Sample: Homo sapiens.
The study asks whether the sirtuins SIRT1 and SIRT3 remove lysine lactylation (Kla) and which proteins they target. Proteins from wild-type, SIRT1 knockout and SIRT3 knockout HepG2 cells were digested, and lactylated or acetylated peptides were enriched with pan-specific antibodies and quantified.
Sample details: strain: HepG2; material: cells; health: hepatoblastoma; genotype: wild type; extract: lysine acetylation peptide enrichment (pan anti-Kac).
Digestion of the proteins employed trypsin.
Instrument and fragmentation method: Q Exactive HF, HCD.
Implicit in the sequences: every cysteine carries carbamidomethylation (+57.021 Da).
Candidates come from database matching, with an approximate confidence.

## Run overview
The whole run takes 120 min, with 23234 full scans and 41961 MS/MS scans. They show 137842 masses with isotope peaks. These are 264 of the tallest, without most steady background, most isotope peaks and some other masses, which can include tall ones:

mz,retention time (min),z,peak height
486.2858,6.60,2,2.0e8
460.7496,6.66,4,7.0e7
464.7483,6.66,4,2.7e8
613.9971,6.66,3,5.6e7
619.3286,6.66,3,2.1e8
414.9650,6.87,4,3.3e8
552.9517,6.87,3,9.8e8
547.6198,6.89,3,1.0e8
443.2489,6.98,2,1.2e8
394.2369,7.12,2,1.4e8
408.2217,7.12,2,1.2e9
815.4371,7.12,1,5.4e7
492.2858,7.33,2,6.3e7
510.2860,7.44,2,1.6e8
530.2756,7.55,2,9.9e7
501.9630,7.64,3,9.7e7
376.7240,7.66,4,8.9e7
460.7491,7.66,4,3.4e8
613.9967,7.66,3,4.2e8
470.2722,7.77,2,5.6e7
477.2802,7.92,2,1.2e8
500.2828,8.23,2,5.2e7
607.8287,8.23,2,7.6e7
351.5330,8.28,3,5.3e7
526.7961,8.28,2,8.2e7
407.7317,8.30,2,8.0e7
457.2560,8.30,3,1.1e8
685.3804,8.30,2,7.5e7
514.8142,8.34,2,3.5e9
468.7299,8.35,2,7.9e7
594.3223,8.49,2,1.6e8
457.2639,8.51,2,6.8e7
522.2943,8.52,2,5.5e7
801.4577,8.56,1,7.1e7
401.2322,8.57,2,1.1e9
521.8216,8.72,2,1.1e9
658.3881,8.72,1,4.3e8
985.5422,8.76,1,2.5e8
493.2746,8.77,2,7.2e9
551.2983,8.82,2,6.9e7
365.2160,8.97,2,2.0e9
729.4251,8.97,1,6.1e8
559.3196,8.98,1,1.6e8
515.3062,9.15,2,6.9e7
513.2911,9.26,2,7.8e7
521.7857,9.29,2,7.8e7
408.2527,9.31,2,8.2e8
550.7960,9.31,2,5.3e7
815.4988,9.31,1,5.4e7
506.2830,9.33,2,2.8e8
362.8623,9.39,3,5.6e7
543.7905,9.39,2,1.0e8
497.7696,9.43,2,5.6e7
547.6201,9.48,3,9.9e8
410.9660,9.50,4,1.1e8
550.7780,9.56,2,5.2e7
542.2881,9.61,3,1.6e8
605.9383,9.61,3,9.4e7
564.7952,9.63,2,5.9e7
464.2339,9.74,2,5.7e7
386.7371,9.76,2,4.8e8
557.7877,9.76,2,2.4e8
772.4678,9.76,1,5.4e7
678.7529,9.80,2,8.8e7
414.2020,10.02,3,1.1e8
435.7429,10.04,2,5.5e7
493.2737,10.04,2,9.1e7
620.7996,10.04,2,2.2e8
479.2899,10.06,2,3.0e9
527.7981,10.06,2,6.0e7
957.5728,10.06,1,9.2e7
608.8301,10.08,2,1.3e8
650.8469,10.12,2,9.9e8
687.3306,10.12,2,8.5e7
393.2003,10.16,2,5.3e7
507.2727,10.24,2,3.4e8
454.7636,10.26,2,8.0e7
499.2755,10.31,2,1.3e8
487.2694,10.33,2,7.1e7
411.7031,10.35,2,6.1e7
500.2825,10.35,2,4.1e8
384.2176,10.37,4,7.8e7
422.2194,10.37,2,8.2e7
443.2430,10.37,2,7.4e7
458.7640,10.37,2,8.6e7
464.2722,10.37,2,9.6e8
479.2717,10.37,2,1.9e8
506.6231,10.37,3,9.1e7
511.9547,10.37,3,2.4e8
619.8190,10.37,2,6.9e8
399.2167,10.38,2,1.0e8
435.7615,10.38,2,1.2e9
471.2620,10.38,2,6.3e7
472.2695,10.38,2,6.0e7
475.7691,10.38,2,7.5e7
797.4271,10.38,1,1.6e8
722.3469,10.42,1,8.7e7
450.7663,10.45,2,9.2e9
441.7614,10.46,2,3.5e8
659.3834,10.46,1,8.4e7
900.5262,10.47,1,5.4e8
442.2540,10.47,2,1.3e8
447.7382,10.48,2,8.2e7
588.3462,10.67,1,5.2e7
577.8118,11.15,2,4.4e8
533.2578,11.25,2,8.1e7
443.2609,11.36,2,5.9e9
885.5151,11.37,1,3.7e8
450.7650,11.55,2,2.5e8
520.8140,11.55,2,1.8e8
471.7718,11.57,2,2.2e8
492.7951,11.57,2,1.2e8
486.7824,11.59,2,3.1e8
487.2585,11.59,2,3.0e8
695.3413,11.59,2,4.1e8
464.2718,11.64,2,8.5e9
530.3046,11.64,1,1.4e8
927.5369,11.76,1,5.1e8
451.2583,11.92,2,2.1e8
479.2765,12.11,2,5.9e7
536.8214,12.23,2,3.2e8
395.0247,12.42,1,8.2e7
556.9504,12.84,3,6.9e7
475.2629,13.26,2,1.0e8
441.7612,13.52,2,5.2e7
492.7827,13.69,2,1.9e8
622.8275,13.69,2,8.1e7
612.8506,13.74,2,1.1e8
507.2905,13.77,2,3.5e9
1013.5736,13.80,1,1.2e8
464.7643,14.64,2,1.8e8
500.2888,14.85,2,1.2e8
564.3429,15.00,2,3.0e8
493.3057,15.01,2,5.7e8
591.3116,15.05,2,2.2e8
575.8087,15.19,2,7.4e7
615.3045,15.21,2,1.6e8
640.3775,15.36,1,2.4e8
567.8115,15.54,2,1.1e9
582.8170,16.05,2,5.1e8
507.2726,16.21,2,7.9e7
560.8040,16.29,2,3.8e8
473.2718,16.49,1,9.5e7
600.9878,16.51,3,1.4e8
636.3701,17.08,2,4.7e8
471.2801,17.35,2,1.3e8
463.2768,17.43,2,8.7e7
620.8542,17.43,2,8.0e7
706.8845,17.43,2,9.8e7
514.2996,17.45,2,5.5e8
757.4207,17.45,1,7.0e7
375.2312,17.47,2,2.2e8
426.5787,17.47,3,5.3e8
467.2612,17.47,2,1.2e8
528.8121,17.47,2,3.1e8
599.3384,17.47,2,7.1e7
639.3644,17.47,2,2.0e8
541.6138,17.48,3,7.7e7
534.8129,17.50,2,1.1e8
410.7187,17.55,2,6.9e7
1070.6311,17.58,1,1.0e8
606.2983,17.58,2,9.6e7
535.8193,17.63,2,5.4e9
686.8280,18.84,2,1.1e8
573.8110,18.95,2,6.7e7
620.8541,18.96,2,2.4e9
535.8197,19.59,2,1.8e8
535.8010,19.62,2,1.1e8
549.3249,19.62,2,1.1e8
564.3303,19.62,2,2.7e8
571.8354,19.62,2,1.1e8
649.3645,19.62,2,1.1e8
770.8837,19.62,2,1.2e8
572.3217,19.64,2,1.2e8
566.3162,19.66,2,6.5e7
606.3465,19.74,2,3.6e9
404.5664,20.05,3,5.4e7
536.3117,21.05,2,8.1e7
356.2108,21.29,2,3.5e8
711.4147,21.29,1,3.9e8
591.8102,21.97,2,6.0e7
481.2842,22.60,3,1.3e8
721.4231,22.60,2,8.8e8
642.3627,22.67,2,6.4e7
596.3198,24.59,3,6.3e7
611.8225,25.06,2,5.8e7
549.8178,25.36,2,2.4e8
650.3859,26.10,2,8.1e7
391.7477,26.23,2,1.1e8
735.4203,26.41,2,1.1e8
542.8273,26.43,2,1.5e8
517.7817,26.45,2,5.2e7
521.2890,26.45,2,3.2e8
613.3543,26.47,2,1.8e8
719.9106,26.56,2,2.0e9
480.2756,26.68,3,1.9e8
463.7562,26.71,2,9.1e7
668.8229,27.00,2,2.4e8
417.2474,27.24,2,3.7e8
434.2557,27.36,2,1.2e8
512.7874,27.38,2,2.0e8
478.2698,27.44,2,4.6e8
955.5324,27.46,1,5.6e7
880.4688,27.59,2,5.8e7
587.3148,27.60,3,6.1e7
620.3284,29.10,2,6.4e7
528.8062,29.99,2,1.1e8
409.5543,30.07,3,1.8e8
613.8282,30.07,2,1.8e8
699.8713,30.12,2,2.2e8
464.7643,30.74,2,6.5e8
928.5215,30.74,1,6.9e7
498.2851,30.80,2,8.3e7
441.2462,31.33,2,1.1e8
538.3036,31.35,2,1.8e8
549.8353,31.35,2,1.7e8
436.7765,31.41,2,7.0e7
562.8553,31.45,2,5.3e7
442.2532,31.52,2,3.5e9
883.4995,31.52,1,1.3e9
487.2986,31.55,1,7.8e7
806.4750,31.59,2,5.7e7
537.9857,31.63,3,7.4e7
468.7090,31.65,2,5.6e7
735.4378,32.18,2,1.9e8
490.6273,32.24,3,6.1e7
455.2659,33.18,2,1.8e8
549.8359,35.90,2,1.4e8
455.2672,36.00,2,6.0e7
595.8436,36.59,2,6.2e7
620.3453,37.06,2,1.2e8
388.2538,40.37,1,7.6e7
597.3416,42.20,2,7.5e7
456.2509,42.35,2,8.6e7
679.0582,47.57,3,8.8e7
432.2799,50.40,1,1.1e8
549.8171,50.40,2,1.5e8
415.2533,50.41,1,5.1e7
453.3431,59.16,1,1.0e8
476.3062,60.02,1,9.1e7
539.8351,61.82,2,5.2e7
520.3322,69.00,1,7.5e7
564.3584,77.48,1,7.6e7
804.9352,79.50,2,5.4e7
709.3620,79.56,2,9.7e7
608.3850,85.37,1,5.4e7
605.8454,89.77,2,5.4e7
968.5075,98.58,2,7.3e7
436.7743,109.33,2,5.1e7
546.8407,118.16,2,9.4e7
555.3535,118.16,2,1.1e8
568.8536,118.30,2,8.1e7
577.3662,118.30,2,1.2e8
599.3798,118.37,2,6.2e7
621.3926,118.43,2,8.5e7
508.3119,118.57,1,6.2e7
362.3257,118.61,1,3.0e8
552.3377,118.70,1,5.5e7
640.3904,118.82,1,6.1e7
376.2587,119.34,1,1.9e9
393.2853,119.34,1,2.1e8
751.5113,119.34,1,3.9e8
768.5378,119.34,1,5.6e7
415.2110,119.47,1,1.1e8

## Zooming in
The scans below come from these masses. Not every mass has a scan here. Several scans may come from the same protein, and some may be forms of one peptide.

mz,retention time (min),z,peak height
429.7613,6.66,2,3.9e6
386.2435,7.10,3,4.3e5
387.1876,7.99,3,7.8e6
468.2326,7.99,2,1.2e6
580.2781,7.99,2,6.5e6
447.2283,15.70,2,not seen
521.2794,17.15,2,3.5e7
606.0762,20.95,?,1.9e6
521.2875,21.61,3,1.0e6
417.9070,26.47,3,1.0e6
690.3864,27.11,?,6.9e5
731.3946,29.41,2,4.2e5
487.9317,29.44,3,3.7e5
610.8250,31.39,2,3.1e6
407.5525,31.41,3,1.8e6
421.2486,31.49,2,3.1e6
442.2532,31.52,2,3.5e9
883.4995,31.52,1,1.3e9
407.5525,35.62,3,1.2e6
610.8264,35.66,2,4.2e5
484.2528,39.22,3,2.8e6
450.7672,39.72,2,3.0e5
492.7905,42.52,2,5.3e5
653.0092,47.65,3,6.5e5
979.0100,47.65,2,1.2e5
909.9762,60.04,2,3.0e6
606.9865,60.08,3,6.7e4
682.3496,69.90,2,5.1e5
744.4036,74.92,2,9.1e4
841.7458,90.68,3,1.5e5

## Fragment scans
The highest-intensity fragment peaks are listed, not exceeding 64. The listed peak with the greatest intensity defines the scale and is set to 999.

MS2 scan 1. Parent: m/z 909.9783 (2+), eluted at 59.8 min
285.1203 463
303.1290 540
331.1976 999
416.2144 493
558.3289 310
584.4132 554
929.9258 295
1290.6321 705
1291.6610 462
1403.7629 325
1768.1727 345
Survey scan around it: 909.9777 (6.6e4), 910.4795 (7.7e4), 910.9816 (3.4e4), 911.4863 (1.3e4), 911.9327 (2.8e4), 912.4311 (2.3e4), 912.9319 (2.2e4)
Explained peaks: 331.1976 (y3), 558.3289 (y5), 1290.6321 (y12), 1403.7629 (y13), 303.1290 (b3), 416.2144 (b4), 285.1203 (b3-H2O)
Assignment: SSQLLSQDTSLTGK(ac)PSK, probability 0.90
Protein: Protein NPAT (NPAT, Q14207)

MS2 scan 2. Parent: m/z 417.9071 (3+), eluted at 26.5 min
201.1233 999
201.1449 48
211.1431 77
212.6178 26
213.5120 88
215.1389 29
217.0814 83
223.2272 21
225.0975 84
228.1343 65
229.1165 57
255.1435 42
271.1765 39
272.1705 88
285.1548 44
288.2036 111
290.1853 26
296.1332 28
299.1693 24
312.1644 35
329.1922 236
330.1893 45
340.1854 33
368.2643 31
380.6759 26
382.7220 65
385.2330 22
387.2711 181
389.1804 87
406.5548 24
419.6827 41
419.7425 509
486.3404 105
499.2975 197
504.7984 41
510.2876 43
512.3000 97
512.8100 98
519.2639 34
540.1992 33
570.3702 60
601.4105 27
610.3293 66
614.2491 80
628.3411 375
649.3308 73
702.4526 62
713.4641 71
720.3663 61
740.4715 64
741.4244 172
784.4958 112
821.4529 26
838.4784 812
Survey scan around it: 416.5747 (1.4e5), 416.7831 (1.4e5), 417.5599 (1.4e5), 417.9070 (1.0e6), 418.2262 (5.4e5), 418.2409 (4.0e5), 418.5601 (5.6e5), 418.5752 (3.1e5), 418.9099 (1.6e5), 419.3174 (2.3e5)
Explained peaks: 272.1705 (y2), 329.1922 (y3), 499.2975 (y4), 628.3411 (y5), 741.4244 (y6), 838.4784 (y7), 419.7425 (y7²⁺), 512.3000 (y9²⁺), 229.1165 (b2), 255.1435 (y2-NH3), 312.1644 (y3-NH3), 610.3293 (y5-H2O), 821.4529 (y7-NH3), 201.1233 (a2), 211.1431 (internal-PI), 228.1343 (internal-K(ac)G), 340.1854 (internal-PIE), 510.2876 (internal-PIEK(ac))
Assignment: DIGKPIEK(ac)GPR, probability 0.99
Protein: Endothelial differentiation-related factor 1 (EDF1, O60869)

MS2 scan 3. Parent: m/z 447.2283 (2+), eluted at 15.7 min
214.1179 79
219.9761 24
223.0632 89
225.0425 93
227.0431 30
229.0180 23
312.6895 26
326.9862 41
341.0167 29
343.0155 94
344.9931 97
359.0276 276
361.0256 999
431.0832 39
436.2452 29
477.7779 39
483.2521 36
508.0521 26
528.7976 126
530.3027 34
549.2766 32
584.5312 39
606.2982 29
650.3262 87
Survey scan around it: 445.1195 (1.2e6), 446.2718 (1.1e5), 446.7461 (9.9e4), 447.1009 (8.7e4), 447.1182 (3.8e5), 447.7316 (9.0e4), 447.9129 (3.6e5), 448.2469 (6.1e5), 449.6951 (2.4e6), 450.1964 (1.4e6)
Explained peaks: none
Assignment: none found

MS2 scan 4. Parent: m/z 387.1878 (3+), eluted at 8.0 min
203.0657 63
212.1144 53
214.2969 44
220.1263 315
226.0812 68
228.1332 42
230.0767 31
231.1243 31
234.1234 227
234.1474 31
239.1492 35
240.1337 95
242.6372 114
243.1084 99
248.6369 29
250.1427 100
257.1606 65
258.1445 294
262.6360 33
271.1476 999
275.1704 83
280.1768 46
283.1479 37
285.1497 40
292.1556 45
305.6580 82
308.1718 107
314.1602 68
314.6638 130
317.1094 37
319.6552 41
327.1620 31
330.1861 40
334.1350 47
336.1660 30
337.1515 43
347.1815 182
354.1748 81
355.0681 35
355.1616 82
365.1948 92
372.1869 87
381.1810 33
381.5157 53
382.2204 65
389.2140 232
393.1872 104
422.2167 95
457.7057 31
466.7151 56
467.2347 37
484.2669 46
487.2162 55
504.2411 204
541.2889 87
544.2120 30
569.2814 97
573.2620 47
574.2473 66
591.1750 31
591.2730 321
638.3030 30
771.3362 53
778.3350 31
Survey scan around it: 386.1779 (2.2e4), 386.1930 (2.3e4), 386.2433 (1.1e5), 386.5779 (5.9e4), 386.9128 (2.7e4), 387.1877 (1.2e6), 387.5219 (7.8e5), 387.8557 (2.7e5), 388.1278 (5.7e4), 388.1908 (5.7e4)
Explained peaks: 275.1704 (y2), 389.2140 (y3), 504.2411 (y4), 591.2730 (y5), 466.7151 (y8²⁺), 228.1332 (b2), 365.1948 (b3), 422.2167 (b4), 569.2814 (b5), 285.1497 (b5²⁺), 771.3362 (b7), 257.1606 (y2-H2O), 258.1445 (y2-NH3), 372.1869 (y3-NH3), 487.2162 (y4-NH3), 573.2620 (y5-H2O), 574.2473 (y5-NH3), 778.3350 (y7-NH3), 457.7057 (y8-H2O²⁺), 347.1815 (b3-H2O), 638.3030 (b6-H2O), 319.6552 (b6-H2O²⁺), 541.2889 (a5), 381.1810 (precursor-H2O³⁺), 381.5157 (precursor-NH3³⁺), 317.1094 (internal-SDN)
Assignment: GK(ac)HGFSDNQK, probability 0.95
Protein: PEST proteolytic signal-containing nuclear protein (PCNP, Q8WW12)

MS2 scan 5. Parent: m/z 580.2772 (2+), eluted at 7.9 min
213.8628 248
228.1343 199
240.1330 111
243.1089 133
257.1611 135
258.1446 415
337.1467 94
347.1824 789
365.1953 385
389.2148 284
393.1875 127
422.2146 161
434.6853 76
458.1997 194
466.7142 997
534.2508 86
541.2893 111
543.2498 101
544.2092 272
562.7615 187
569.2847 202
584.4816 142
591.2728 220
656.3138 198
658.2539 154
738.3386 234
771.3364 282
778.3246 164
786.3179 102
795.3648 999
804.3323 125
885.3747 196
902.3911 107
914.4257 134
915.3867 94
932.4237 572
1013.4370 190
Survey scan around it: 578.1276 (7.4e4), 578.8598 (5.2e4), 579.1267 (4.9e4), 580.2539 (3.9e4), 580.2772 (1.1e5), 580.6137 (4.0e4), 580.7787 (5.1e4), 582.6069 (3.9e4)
The same neutral mass as scan 4, in a different charge state and at about the same time. Shared peaks include scan 4's b2, b3, b4, b5, b7, y3, y5 and y8²⁺.
Explained peaks: 389.2148 (y3), 591.2728 (y5), 738.3386 (y6), 795.3648 (y7), 932.4237 (y8), 466.7142 (y8²⁺), 228.1343 (b2), 365.1953 (b3), 422.2146 (b4), 569.2847 (b5), 656.3138 (b6), 771.3364 (b7), 885.3747 (b8), 1013.4370 (b9), 257.1611 (y2-H2O), 258.1446 (y2-NH3), 778.3246 (y7-NH3), 914.4257 (y8-H2O), 915.3867 (y8-NH3), 458.1997 (y8-NH3²⁺), 543.2498 (y9-NH3²⁺), 347.1824 (b3-H2O), 434.6853 (b8-NH3²⁺), 541.2893 (a5), 243.1089 (internal-NQ)
Assignment: GK(ac)HGFSDNQK, probability 0.55; alternatively (ac)-GKHGFSDNQK, probability 0.40
Same sequence; the site is what is uncertain.
Protein: PEST proteolytic signal-containing nuclear protein (PCNP, Q8WW12)

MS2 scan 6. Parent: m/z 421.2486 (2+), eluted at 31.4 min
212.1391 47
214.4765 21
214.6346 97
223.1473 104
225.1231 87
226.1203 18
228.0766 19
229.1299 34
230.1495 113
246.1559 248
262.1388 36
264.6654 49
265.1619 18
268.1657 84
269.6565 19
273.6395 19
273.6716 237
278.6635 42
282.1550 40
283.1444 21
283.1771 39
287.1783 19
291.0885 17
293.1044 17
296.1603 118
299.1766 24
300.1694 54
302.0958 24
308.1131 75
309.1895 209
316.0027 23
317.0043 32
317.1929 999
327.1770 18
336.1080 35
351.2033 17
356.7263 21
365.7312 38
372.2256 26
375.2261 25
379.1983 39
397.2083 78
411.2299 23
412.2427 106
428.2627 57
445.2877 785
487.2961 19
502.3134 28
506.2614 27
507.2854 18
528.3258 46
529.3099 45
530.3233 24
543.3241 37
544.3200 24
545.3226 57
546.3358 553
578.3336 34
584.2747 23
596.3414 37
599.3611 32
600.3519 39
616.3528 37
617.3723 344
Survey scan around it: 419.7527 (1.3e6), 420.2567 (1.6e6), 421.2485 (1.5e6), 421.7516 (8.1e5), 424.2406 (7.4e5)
Explained peaks: 246.1559 (y2), 317.1929 (y3), 445.2877 (y4), 223.1473 (y4²⁺), 546.3358 (y5), 273.6716 (y5²⁺), 617.3723 (y6), 309.1895 (y6²⁺), 365.7312 (y7²⁺), 225.1231 (b2), 296.1603 (b3), 397.2083 (b4), 596.3414 (b6), 229.1299 (y2-NH3), 300.1694 (y3-NH3), 428.2627 (y4-NH3), 214.6346 (y4-NH3²⁺), 528.3258 (y5-H2O), 529.3099 (y5-NH3), 264.6654 (y5-H2O²⁺), 599.3611 (y6-H2O), 600.3519 (y6-NH3), 356.7263 (y7-H2O²⁺), 379.1983 (b4-H2O), 578.3336 (b6-H2O), 268.1657 (a3), 412.2427 (precursor-H2O²⁺), 212.1391 (internal-TK-H2O), 230.1495 (internal-TK), 372.2256 (internal-ATKA)
Assignment: (pyro)-QLATKAAR, probability 0.99
Protein: Histone H3.3 (H3-3A, P84243) (or a close relative)

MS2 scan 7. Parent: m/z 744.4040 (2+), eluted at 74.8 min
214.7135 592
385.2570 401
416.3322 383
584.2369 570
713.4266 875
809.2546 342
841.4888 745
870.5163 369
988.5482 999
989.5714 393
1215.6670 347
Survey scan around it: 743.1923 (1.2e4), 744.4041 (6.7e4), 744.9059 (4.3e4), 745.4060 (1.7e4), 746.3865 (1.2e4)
Explained peaks: 385.2570 (y3), 713.4266 (y6), 841.4888 (y7), 988.5482 (y8), 1215.6670 (y11)
Assignment: NGTGGLFQGK(ac)TPLR, probability 0.90
Protein: Targeting protein for Xklp2 (TPX2, Q9ULW0)

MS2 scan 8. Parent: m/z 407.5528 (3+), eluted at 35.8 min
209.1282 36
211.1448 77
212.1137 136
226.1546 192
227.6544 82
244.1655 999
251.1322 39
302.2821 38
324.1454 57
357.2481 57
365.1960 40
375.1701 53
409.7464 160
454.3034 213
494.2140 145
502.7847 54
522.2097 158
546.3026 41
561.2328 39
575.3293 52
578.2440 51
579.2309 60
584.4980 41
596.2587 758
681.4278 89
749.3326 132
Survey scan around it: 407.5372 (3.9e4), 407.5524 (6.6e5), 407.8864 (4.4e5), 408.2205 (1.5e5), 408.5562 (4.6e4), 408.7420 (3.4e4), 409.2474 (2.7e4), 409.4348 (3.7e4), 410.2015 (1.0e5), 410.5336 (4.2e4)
Explained peaks: 244.1655 (y2), 357.2481 (y3), 454.3034 (y4), 227.6544 (y4²⁺), 681.4278 (y6), 409.7464 (y7²⁺), 502.7847 (y8²⁺), 546.3026 (y9²⁺), 226.1546 (y2-H2O), 522.2097 (b4-H2O), 579.2309 (b5-H2O), 749.3326 (b6-H2O), 375.1701 (a3), 211.1448 (internal-PL), 324.1454 (internal-WH)
Assignment: ESWHGK(ac)PLPK, probability 0.99
Protein: Transketolase (TKT, P29401)

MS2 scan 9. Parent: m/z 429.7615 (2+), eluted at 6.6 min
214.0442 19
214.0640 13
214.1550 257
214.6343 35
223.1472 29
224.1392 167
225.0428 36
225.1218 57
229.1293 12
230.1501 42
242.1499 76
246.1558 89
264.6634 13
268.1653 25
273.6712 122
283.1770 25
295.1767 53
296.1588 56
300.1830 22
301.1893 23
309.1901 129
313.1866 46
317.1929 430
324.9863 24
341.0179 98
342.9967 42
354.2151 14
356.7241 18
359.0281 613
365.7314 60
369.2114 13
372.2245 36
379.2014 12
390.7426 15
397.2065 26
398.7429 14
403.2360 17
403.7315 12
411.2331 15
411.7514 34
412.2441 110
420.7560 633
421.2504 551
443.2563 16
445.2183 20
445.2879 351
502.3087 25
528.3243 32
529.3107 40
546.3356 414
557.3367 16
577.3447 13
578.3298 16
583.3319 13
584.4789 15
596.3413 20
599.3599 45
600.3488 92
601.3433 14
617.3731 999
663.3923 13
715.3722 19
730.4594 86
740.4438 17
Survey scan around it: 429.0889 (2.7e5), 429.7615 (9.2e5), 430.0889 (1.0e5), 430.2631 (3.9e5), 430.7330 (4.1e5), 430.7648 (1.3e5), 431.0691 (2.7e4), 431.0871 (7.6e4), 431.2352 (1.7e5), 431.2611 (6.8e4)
Against scan 6, the neutral mass is about 17.03 Da heavier. Recurring here: scan 6's y3, y4, y4²⁺, y5, y5²⁺, y6, y6²⁺ and y7²⁺. Shifted by that mass: scan 6's b2 to 242.1499, b3 to 313.1866.
Explained peaks: 246.1558 (y2), 317.1929 (y3), 445.2879 (y4), 223.1472 (y4²⁺), 546.3356 (y5), 273.6712 (y5²⁺), 617.3731 (y6), 309.1901 (y6²⁺), 730.4594 (y7), 365.7314 (y7²⁺), 242.1499 (b2), 313.1866 (b3), 229.1293 (y2-NH3), 214.6343 (y4-NH3²⁺), 528.3243 (y5-H2O), 529.3107 (y5-NH3), 264.6634 (y5-H2O²⁺), 599.3599 (y6-H2O), 600.3488 (y6-NH3), 300.1830 (y6-H2O²⁺), 356.7241 (y7-H2O²⁺), 224.1392 (b2-H2O), 225.1218 (b2-NH3), 295.1767 (b3-H2O), 296.1588 (b3-NH3), 397.2065 (b4-NH3), 596.3413 (b6-NH3), 214.1550 (a2), 420.7560 (precursor-H2O²⁺), 421.2504 (precursor-NH3²⁺), 230.1501 (internal-TK), 283.1770 (internal-ATK-H2O), 301.1893 (internal-ATK), 372.2245 (internal-ATKA)
Assignment: QLATKAAR, probability 0.99
Protein: Histone H3.3 (H3-3A, P84243) (or a close relative)

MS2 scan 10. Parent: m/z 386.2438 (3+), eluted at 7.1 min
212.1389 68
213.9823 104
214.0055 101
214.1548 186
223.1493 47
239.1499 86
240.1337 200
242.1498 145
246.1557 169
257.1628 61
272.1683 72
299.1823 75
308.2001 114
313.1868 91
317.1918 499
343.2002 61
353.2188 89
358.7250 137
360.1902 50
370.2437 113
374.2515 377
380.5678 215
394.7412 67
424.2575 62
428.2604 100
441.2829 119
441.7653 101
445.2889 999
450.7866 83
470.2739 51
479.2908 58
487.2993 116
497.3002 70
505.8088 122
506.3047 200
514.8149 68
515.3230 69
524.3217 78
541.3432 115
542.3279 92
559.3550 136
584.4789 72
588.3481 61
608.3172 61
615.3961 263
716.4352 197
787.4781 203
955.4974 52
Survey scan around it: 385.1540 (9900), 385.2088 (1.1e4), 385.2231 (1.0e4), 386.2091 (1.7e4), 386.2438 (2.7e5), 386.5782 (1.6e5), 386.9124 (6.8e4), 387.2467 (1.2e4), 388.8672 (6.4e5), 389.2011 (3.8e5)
Explained peaks: 374.2515 (y3), 445.2889 (y4), 223.1493 (y4²⁺), 615.3961 (y5), 308.2001 (y5²⁺), 716.4352 (y6), 358.7250 (y6²⁺), 787.4781 (y7), 450.7866 (y8²⁺), 514.8149 (y9²⁺), 257.1628 (b2), 370.2437 (b3), 441.2829 (b4), 542.3279 (b5), 505.8088 (b9²⁺), 428.2604 (y4-NH3), 506.3047 (y9-NH3²⁺), 239.1499 (b2-H2O), 240.1337 (b2-NH3), 353.2188 (b3-NH3), 424.2575 (b4-NH3), 212.1389 (b4-H2O²⁺), 524.3217 (b5-H2O), 497.3002 (b9-NH3²⁺), 380.5678 (precursor-NH3³⁺), 214.1548 (internal-QL-CO), 242.1498 (internal-QL), 299.1823 (internal-AAR), 313.1868 (internal-QLA), 343.2002 (internal-ATK(ac))
Assignment: KQLATK(ac)AARK, probability 0.99
Protein: Histone H3.3 (H3-3A, P84243) (or a close relative)

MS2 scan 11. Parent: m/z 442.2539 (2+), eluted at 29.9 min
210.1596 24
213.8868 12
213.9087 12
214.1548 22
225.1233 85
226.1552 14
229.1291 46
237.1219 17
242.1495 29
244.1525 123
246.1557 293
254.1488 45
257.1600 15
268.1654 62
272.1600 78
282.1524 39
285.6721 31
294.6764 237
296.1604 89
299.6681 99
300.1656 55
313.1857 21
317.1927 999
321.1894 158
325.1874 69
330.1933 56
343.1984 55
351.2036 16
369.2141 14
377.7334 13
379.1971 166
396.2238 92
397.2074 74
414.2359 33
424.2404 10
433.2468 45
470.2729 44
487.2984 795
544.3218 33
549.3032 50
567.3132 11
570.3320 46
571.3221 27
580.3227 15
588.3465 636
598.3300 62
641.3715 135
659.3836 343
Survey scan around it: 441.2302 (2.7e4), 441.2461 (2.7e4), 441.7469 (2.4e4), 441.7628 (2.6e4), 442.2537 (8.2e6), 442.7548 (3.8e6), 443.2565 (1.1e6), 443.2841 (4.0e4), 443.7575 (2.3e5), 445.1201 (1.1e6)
Relative to scan 6, this peptide measures about 42.01 Da heavier. Shared peaks include that scan's b2, b3, b4, y2 and y3. Shifted by that mass, divided by the ion's charge: scan 6's y4 to 487.2984, y4²⁺ to 244.1525, y5 to 588.3465, y5²⁺ to 294.6764, y6 to 659.3836.
Explained peaks: 246.1557 (y2), 317.1927 (y3), 487.2984 (y4), 244.1525 (y4²⁺), 588.3465 (y5), 294.6764 (y5²⁺), 659.3836 (y6), 330.1933 (y6²⁺), 225.1233 (b2), 296.1604 (b3), 397.2074 (b4), 567.3132 (b5), 229.1291 (y2-NH3), 300.1656 (y3-NH3), 470.2729 (y4-NH3), 570.3320 (y5-H2O), 571.3221 (y5-NH3), 285.6721 (y5-H2O²⁺), 641.3715 (y6-H2O), 321.1894 (y6-H2O²⁺), 377.7334 (y7-H2O²⁺), 379.1971 (b4-H2O), 549.3032 (b5-H2O), 268.1654 (a3), 369.2141 (a4), 433.2468 (precursor-H2O²⁺), 214.1548 (internal-K(ac)A-CO), 242.1495 (internal-K(ac)A), 254.1488 (internal-TK(ac)-H2O), 272.1600 (internal-TK(ac)), 313.1857 (internal-K(ac)AA), 325.1874 (internal-ATK(ac)-H2O), 343.1984 (internal-ATK(ac)), 414.2359 (internal-ATK(ac)A)
Assignment: (pyro)-QLATK(ac)AAR, probability 0.99
Protein: Histone H3.3 (H3-3A, P84243) (or a close relative)

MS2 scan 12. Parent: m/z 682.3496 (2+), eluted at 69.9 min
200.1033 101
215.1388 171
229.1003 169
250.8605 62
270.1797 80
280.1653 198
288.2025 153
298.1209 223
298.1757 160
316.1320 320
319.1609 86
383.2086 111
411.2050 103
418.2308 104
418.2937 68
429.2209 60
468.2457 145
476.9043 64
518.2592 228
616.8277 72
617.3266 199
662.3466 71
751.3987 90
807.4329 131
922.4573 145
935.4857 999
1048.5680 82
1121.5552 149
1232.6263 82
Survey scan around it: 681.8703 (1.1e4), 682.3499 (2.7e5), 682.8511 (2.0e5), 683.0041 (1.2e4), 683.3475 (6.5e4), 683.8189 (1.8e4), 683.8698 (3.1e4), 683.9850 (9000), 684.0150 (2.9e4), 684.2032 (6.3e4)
Explained peaks: 319.1609 (y3), 418.2308 (y4), 751.3987 (y6), 935.4857 (y8), 468.2457 (y8²⁺), 1048.5680 (y9), 616.8277 (y11²⁺), 229.1003 (b2), 316.1320 (b3), 429.2209 (b4), 298.1209 (b3-H2O), 411.2050 (b4-H2O), 270.1797 (internal-K(ac)V), 280.1653 (internal-PSL-H2O), 298.1757 (internal-PSL), 518.2592 (internal-PSYK(ac)), 617.3266 (internal-PSYK(ac)V)
Assignment: MPSLPSYK(ac)VGDK, probability 0.99
Protein: Transketolase (TKT, P29401)

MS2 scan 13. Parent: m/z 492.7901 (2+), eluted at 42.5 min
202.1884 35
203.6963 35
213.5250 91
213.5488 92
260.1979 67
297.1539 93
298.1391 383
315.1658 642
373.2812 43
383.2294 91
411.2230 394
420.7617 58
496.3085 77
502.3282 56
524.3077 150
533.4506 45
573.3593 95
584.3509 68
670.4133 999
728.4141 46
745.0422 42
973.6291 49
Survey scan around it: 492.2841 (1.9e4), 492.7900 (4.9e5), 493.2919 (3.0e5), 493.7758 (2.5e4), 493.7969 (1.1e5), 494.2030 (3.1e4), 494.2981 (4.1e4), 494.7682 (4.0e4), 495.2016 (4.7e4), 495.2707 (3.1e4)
Explained peaks: 260.1979 (y2), 373.2812 (y3), 502.3282 (y4), 573.3593 (y5), 670.4133 (y6), 420.7617 (y7²⁺), 315.1658 (b3), 297.1539 (b3-H2O), 298.1391 (b3-NH3), 411.2230 (b8-NH3²⁺), 524.3077 (internal-PAELL)
Assignment: SGK(ac)PAELLK, probability 0.99
Protein: Transketolase (TKT, P29401)

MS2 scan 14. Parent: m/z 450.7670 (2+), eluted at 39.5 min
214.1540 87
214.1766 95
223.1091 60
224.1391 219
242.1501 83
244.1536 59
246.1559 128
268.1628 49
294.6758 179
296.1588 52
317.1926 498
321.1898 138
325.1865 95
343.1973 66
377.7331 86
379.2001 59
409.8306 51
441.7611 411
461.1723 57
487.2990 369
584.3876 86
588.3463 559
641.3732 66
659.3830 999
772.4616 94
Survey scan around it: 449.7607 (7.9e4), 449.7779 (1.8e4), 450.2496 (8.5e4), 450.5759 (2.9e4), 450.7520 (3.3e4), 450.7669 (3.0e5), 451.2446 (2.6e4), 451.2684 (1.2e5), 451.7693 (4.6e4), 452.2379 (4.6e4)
Compared with scan 11, this peptide measures about 17.03 Da heavier. Recurring here: scan 11's y2, y3, y4, y4²⁺, y5, y5²⁺ and y6. Moved by the same mass: that scan's b2 to 242.1501.
Explained peaks: 246.1559 (y2), 317.1926 (y3), 487.2990 (y4), 244.1536 (y4²⁺), 588.3463 (y5), 294.6758 (y5²⁺), 659.3830 (y6), 772.4616 (y7), 242.1501 (b2), 641.3732 (y6-H2O), 321.1898 (y6-H2O²⁺), 377.7331 (y7-H2O²⁺), 224.1391 (b2-H2O), 296.1588 (b3-NH3), 214.1540 (a2), 441.7611 (precursor-H2O²⁺), 325.1865 (internal-ATK(ac)-H2O), 343.1973 (internal-ATK(ac))
Assignment: QLATK(ac)AAR, probability 0.99
Protein: Histone H3.3 (H3-3A, P84243) (or a close relative)

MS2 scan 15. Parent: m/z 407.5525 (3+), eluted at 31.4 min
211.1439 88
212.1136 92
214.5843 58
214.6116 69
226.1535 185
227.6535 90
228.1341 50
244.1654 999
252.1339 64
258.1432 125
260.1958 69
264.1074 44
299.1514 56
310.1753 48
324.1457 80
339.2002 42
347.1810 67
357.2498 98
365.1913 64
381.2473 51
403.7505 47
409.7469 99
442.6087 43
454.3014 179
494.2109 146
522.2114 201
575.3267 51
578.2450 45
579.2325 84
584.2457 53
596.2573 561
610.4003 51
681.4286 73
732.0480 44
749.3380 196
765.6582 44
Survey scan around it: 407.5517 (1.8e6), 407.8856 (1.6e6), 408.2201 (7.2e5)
The same precursor as scan 8, but 4 min earlier. Shared peaks include scan 8's y2, y3, y4, y4²⁺, y6 and y7²⁺.
Explained peaks: 244.1654 (y2), 357.2498 (y3), 454.3014 (y4), 227.6535 (y4²⁺), 681.4286 (y6), 409.7469 (y7²⁺), 226.1535 (y2-H2O), 522.2114 (b4-H2O), 579.2325 (b5-H2O), 749.3380 (b6-H2O), 211.1439 (internal-PL), 228.1341 (internal-GK(ac)), 324.1457 (internal-WH), 365.1913 (internal-HGK(ac)), 381.2473 (internal-K(ac)PL)
Assignment: ESWHGK(ac)PLPK, probability 0.99
Protein: Transketolase (TKT, P29401)

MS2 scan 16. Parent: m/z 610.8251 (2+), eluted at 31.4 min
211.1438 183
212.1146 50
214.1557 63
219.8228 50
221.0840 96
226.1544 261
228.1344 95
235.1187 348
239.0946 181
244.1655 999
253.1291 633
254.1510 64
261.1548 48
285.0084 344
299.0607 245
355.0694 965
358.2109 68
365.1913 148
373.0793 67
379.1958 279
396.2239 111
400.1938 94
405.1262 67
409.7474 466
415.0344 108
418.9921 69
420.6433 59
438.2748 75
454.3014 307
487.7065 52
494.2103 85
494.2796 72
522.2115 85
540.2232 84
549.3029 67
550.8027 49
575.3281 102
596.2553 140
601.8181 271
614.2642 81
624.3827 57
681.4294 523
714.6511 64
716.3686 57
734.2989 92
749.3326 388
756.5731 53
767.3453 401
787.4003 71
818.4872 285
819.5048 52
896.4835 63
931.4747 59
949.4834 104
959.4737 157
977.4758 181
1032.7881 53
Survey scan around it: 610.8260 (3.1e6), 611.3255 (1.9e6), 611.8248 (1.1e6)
The same neutral mass as scan 15, in a different charge state and at about the same time. The peaks in common include scan 15's y2, y4, y6 and y7²⁺.
Explained peaks: 244.1655 (y2), 454.3014 (y4), 681.4294 (y6), 818.4872 (y7), 409.7474 (y7²⁺), 540.2232 (b4), 767.3453 (b6), 977.4758 (b8), 226.1544 (y2-H2O), 522.2115 (b4-H2O), 749.3326 (b6-H2O), 959.4737 (b8-H2O), 949.4834 (a8), 601.8181 (precursor-H2O²⁺), 211.1438 (internal-PL), 228.1344 (internal-GK(ac)), 365.1913 (internal-HGK(ac))
Assignment: ESWHGK(ac)PLPK, probability 0.90
Protein: Transketolase (TKT, P29401)

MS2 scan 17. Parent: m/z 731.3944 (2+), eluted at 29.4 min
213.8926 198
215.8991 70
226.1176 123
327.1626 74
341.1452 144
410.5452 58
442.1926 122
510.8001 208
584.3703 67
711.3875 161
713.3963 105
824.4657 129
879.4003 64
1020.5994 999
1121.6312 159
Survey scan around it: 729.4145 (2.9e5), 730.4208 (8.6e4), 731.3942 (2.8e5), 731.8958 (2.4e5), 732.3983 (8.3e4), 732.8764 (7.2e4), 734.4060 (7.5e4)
Explained peaks: 711.3875 (y5), 824.4657 (y6), 1020.5994 (y8), 510.8001 (y8²⁺), 1121.6312 (y9), 341.1452 (b3), 442.1926 (b4), 226.1176 (internal-PQ)
Assignment: DPQTPVLQTK(ac)HR, probability 0.90
Protein: Targeting protein for Xklp2 (TPX2, Q9ULW0)

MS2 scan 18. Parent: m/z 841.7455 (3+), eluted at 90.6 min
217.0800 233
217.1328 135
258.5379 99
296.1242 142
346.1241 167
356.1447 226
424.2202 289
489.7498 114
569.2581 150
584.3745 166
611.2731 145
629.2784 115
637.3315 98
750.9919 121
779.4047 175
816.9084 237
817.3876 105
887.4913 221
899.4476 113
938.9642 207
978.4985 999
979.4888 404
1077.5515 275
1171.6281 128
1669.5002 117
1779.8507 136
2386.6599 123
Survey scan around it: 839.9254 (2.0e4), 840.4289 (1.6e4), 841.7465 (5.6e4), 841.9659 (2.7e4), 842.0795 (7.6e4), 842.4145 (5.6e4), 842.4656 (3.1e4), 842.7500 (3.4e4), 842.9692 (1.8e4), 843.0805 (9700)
Explained peaks: 569.2581 (y4), 978.4985 (y8), 489.7498 (y8²⁺), 1077.5515 (y9), 816.9084 (y14²⁺), 1779.8507 (y15), 938.9642 (y16²⁺), 217.0800 (b2), 346.1241 (b3), 979.4888 (y17-H2O²⁺), 629.2784 (b6-H2O), 356.1447 (internal-PEE)
Assignment: SEETTVPFPEESIVPAAK(ac)PCHR, probability 0.90
Protein: Protein NPAT (NPAT, Q14207)

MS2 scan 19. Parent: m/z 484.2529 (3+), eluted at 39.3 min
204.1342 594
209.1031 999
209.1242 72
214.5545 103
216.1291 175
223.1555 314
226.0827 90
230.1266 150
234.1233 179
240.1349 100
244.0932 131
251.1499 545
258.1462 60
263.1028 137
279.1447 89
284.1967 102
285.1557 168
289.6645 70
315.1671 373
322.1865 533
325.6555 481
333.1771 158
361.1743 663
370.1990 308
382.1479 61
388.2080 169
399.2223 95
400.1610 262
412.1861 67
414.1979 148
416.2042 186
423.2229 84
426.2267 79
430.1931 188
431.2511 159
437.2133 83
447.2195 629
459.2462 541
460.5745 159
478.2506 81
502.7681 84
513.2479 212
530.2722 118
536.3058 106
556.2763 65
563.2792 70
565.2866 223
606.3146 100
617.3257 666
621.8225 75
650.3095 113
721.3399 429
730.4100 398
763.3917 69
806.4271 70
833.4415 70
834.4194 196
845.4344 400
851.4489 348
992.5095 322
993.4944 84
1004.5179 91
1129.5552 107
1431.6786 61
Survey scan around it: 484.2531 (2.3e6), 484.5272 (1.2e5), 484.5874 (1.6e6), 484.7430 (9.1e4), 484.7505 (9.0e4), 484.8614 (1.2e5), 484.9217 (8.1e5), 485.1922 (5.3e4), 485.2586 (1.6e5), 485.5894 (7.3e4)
Explained peaks: 322.1865 (y2), 459.2462 (y3), 230.1266 (y3²⁺), 606.3146 (y4), 721.3399 (y5), 361.1743 (y5²⁺), 315.1671 (b3), 730.4100 (b7), 845.4344 (b8), 423.2229 (b8²⁺), 992.5095 (b9), 1129.5552 (b10), 565.2866 (b10²⁺), 556.2763 (b10-H2O²⁺), 478.2506 (precursor-H2O³⁺), 400.1610 (internal-DFH)
Assignment: SQVTKSVDFHFR, probability 0.60
Protein: Targeting protein for Xklp2 (TPX2, Q9ULW0), if the peptide is right

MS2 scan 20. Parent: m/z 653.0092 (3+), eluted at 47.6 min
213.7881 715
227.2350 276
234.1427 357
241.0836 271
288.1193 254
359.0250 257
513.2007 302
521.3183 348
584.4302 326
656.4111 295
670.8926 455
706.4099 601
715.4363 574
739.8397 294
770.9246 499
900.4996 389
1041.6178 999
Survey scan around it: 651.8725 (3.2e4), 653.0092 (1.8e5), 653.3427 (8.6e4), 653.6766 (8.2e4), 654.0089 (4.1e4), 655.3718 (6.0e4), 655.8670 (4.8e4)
Explained peaks: 234.1427 (y2), 715.4363 (y6), 1041.6178 (y9), 521.3183 (y9²⁺), 670.8926 (y12²⁺), 706.4099 (y13²⁺), 770.9246 (y14²⁺), 288.1193 (b3)
Assignment: SAEEEAADLPTKPTK(ac)ISK, probability 0.85
Protein: PEST proteolytic signal-containing nuclear protein (PCNP, Q8WW12)

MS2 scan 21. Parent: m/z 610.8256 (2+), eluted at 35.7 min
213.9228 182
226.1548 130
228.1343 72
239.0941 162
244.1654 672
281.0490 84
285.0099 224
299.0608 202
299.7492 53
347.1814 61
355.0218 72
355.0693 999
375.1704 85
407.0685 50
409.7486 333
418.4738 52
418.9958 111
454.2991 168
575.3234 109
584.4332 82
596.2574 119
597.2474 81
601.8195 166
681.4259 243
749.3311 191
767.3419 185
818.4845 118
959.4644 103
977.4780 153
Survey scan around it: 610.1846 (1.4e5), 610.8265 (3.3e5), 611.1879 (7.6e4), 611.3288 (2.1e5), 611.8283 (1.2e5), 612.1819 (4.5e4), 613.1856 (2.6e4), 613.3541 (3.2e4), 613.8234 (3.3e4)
Same neutral mass as scan 8, at another charge and at about the same time. The peaks in common include scan 8's y2, y4, y6 and y7²⁺.
Explained peaks: 244.1654 (y2), 454.2991 (y4), 681.4259 (y6), 818.4845 (y7), 409.7486 (y7²⁺), 597.2474 (b5), 767.3419 (b6), 977.4780 (b8), 226.1548 (y2-H2O), 749.3311 (b6-H2O), 959.4644 (b8-H2O), 375.1704 (a3), 601.8195 (precursor-H2O²⁺), 228.1343 (internal-GK(ac))
Assignment: ESWHGK(ac)PLPK, probability 0.99
Protein: Transketolase (TKT, P29401)

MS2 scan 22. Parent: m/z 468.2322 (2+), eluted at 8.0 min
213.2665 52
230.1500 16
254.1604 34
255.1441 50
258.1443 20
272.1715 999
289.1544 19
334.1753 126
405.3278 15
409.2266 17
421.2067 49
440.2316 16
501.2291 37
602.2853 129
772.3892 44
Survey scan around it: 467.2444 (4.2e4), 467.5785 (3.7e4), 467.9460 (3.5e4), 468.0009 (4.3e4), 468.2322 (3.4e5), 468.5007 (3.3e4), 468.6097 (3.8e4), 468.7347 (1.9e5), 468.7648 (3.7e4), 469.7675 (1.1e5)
Explained peaks: 272.1715 (y2), 602.2853 (y5), 772.3892 (y6), 334.1753 (b2), 421.2067 (b3), 254.1604 (y2-H2O), 255.1441 (y2-NH3), 230.1500 (internal-K(ac)S-CO), 258.1443 (internal-K(ac)S), 501.2291 (internal-K(ac)SQD)
Assignment: YK(ac)SQDPR, probability 0.99
Protein: Transketolase (TKT, P29401)

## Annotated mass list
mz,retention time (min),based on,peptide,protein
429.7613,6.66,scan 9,QLATKAAR,H3-3A (or a close relative)
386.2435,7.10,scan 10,KQLATK(ac)AARK,H3-3A (or a close relative)
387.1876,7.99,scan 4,GK(ac)HGFSDNQK,PCNP
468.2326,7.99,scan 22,YK(ac)SQDPR,TKT
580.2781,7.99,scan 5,GK(ac)HGFSDNQK (site uncertain),PCNP
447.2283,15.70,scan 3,unknown,-
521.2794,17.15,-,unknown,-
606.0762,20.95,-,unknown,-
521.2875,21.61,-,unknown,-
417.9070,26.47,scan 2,DIGKPIEK(ac)GPR,EDF1
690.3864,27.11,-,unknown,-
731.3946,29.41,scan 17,DPQTPVLQTK(ac)HR,TPX2
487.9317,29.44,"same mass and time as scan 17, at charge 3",DPQTPVLQTK(ac)HR,TPX2
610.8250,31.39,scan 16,ESWHGK(ac)PLPK,TKT
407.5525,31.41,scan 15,ESWHGK(ac)PLPK,TKT
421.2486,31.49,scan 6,(pyro)-QLATKAAR,H3-3A (or a close relative)
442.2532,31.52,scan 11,(pyro)-QLATK(ac)AAR,H3-3A (or a close relative)
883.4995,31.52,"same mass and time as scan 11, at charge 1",(pyro)-QLATK(ac)AAR,H3-3A (or a close relative)
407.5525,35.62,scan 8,ESWHGK(ac)PLPK,TKT
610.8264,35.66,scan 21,ESWHGK(ac)PLPK,TKT
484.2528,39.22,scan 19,SQVTKSVDFHFR (uncertain),"TPX2, if the peptide is right"
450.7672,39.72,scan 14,QLATK(ac)AAR,H3-3A (or a close relative)
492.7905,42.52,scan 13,SGK(ac)PAELLK,TKT
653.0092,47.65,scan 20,SAEEEAADLPTKPTK(ac)ISK,PCNP
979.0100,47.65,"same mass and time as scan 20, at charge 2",SAEEEAADLPTKPTK(ac)ISK,PCNP
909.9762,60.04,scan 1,SSQLLSQDTSLTGK(ac)PSK,NPAT
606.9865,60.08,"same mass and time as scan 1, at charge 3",SSQLLSQDTSLTGK(ac)PSK,NPAT
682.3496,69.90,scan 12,MPSLPSYK(ac)VGDK,TKT
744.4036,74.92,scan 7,NGTGGLFQGK(ac)TPLR,TPX2
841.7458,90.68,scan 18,SEETTVPFPEESIVPAAK(ac)PCHR,NPAT

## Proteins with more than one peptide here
- Scans 1 and 18: 2 peptides of Protein NPAT (NPAT, Q14207). These scans cover residues 530-546 and 1040-1061 of its 1427 residues.
- Scans 4, 5 and 20: 2 peptides of PEST proteolytic signal-containing nuclear protein (PCNP, Q8WW12). These scans cover residues 53-70 and 151-160 of its 178 residues.
- Scans 6, 9, 10, 11 and 14: 2 peptides of Histone H3.3 (H3-3A, P84243). These scans cover residues 19-28 of its 136 residues. Each could also come from a close relative.
- Scans 7 and 17: 2 peptides of Targeting protein for Xklp2 (TPX2, Q9ULW0). These scans cover residues 49-62 and 366-377 of its 747 residues. Scan 19 may belong here too.
- Scans 8, 12, 13, 15, 16, 21 and 22: 4 peptides of Transketolase (TKT, P29401). These scans cover residues 58-64, 255-264, 303-314 and 595-603 of its 623 residues.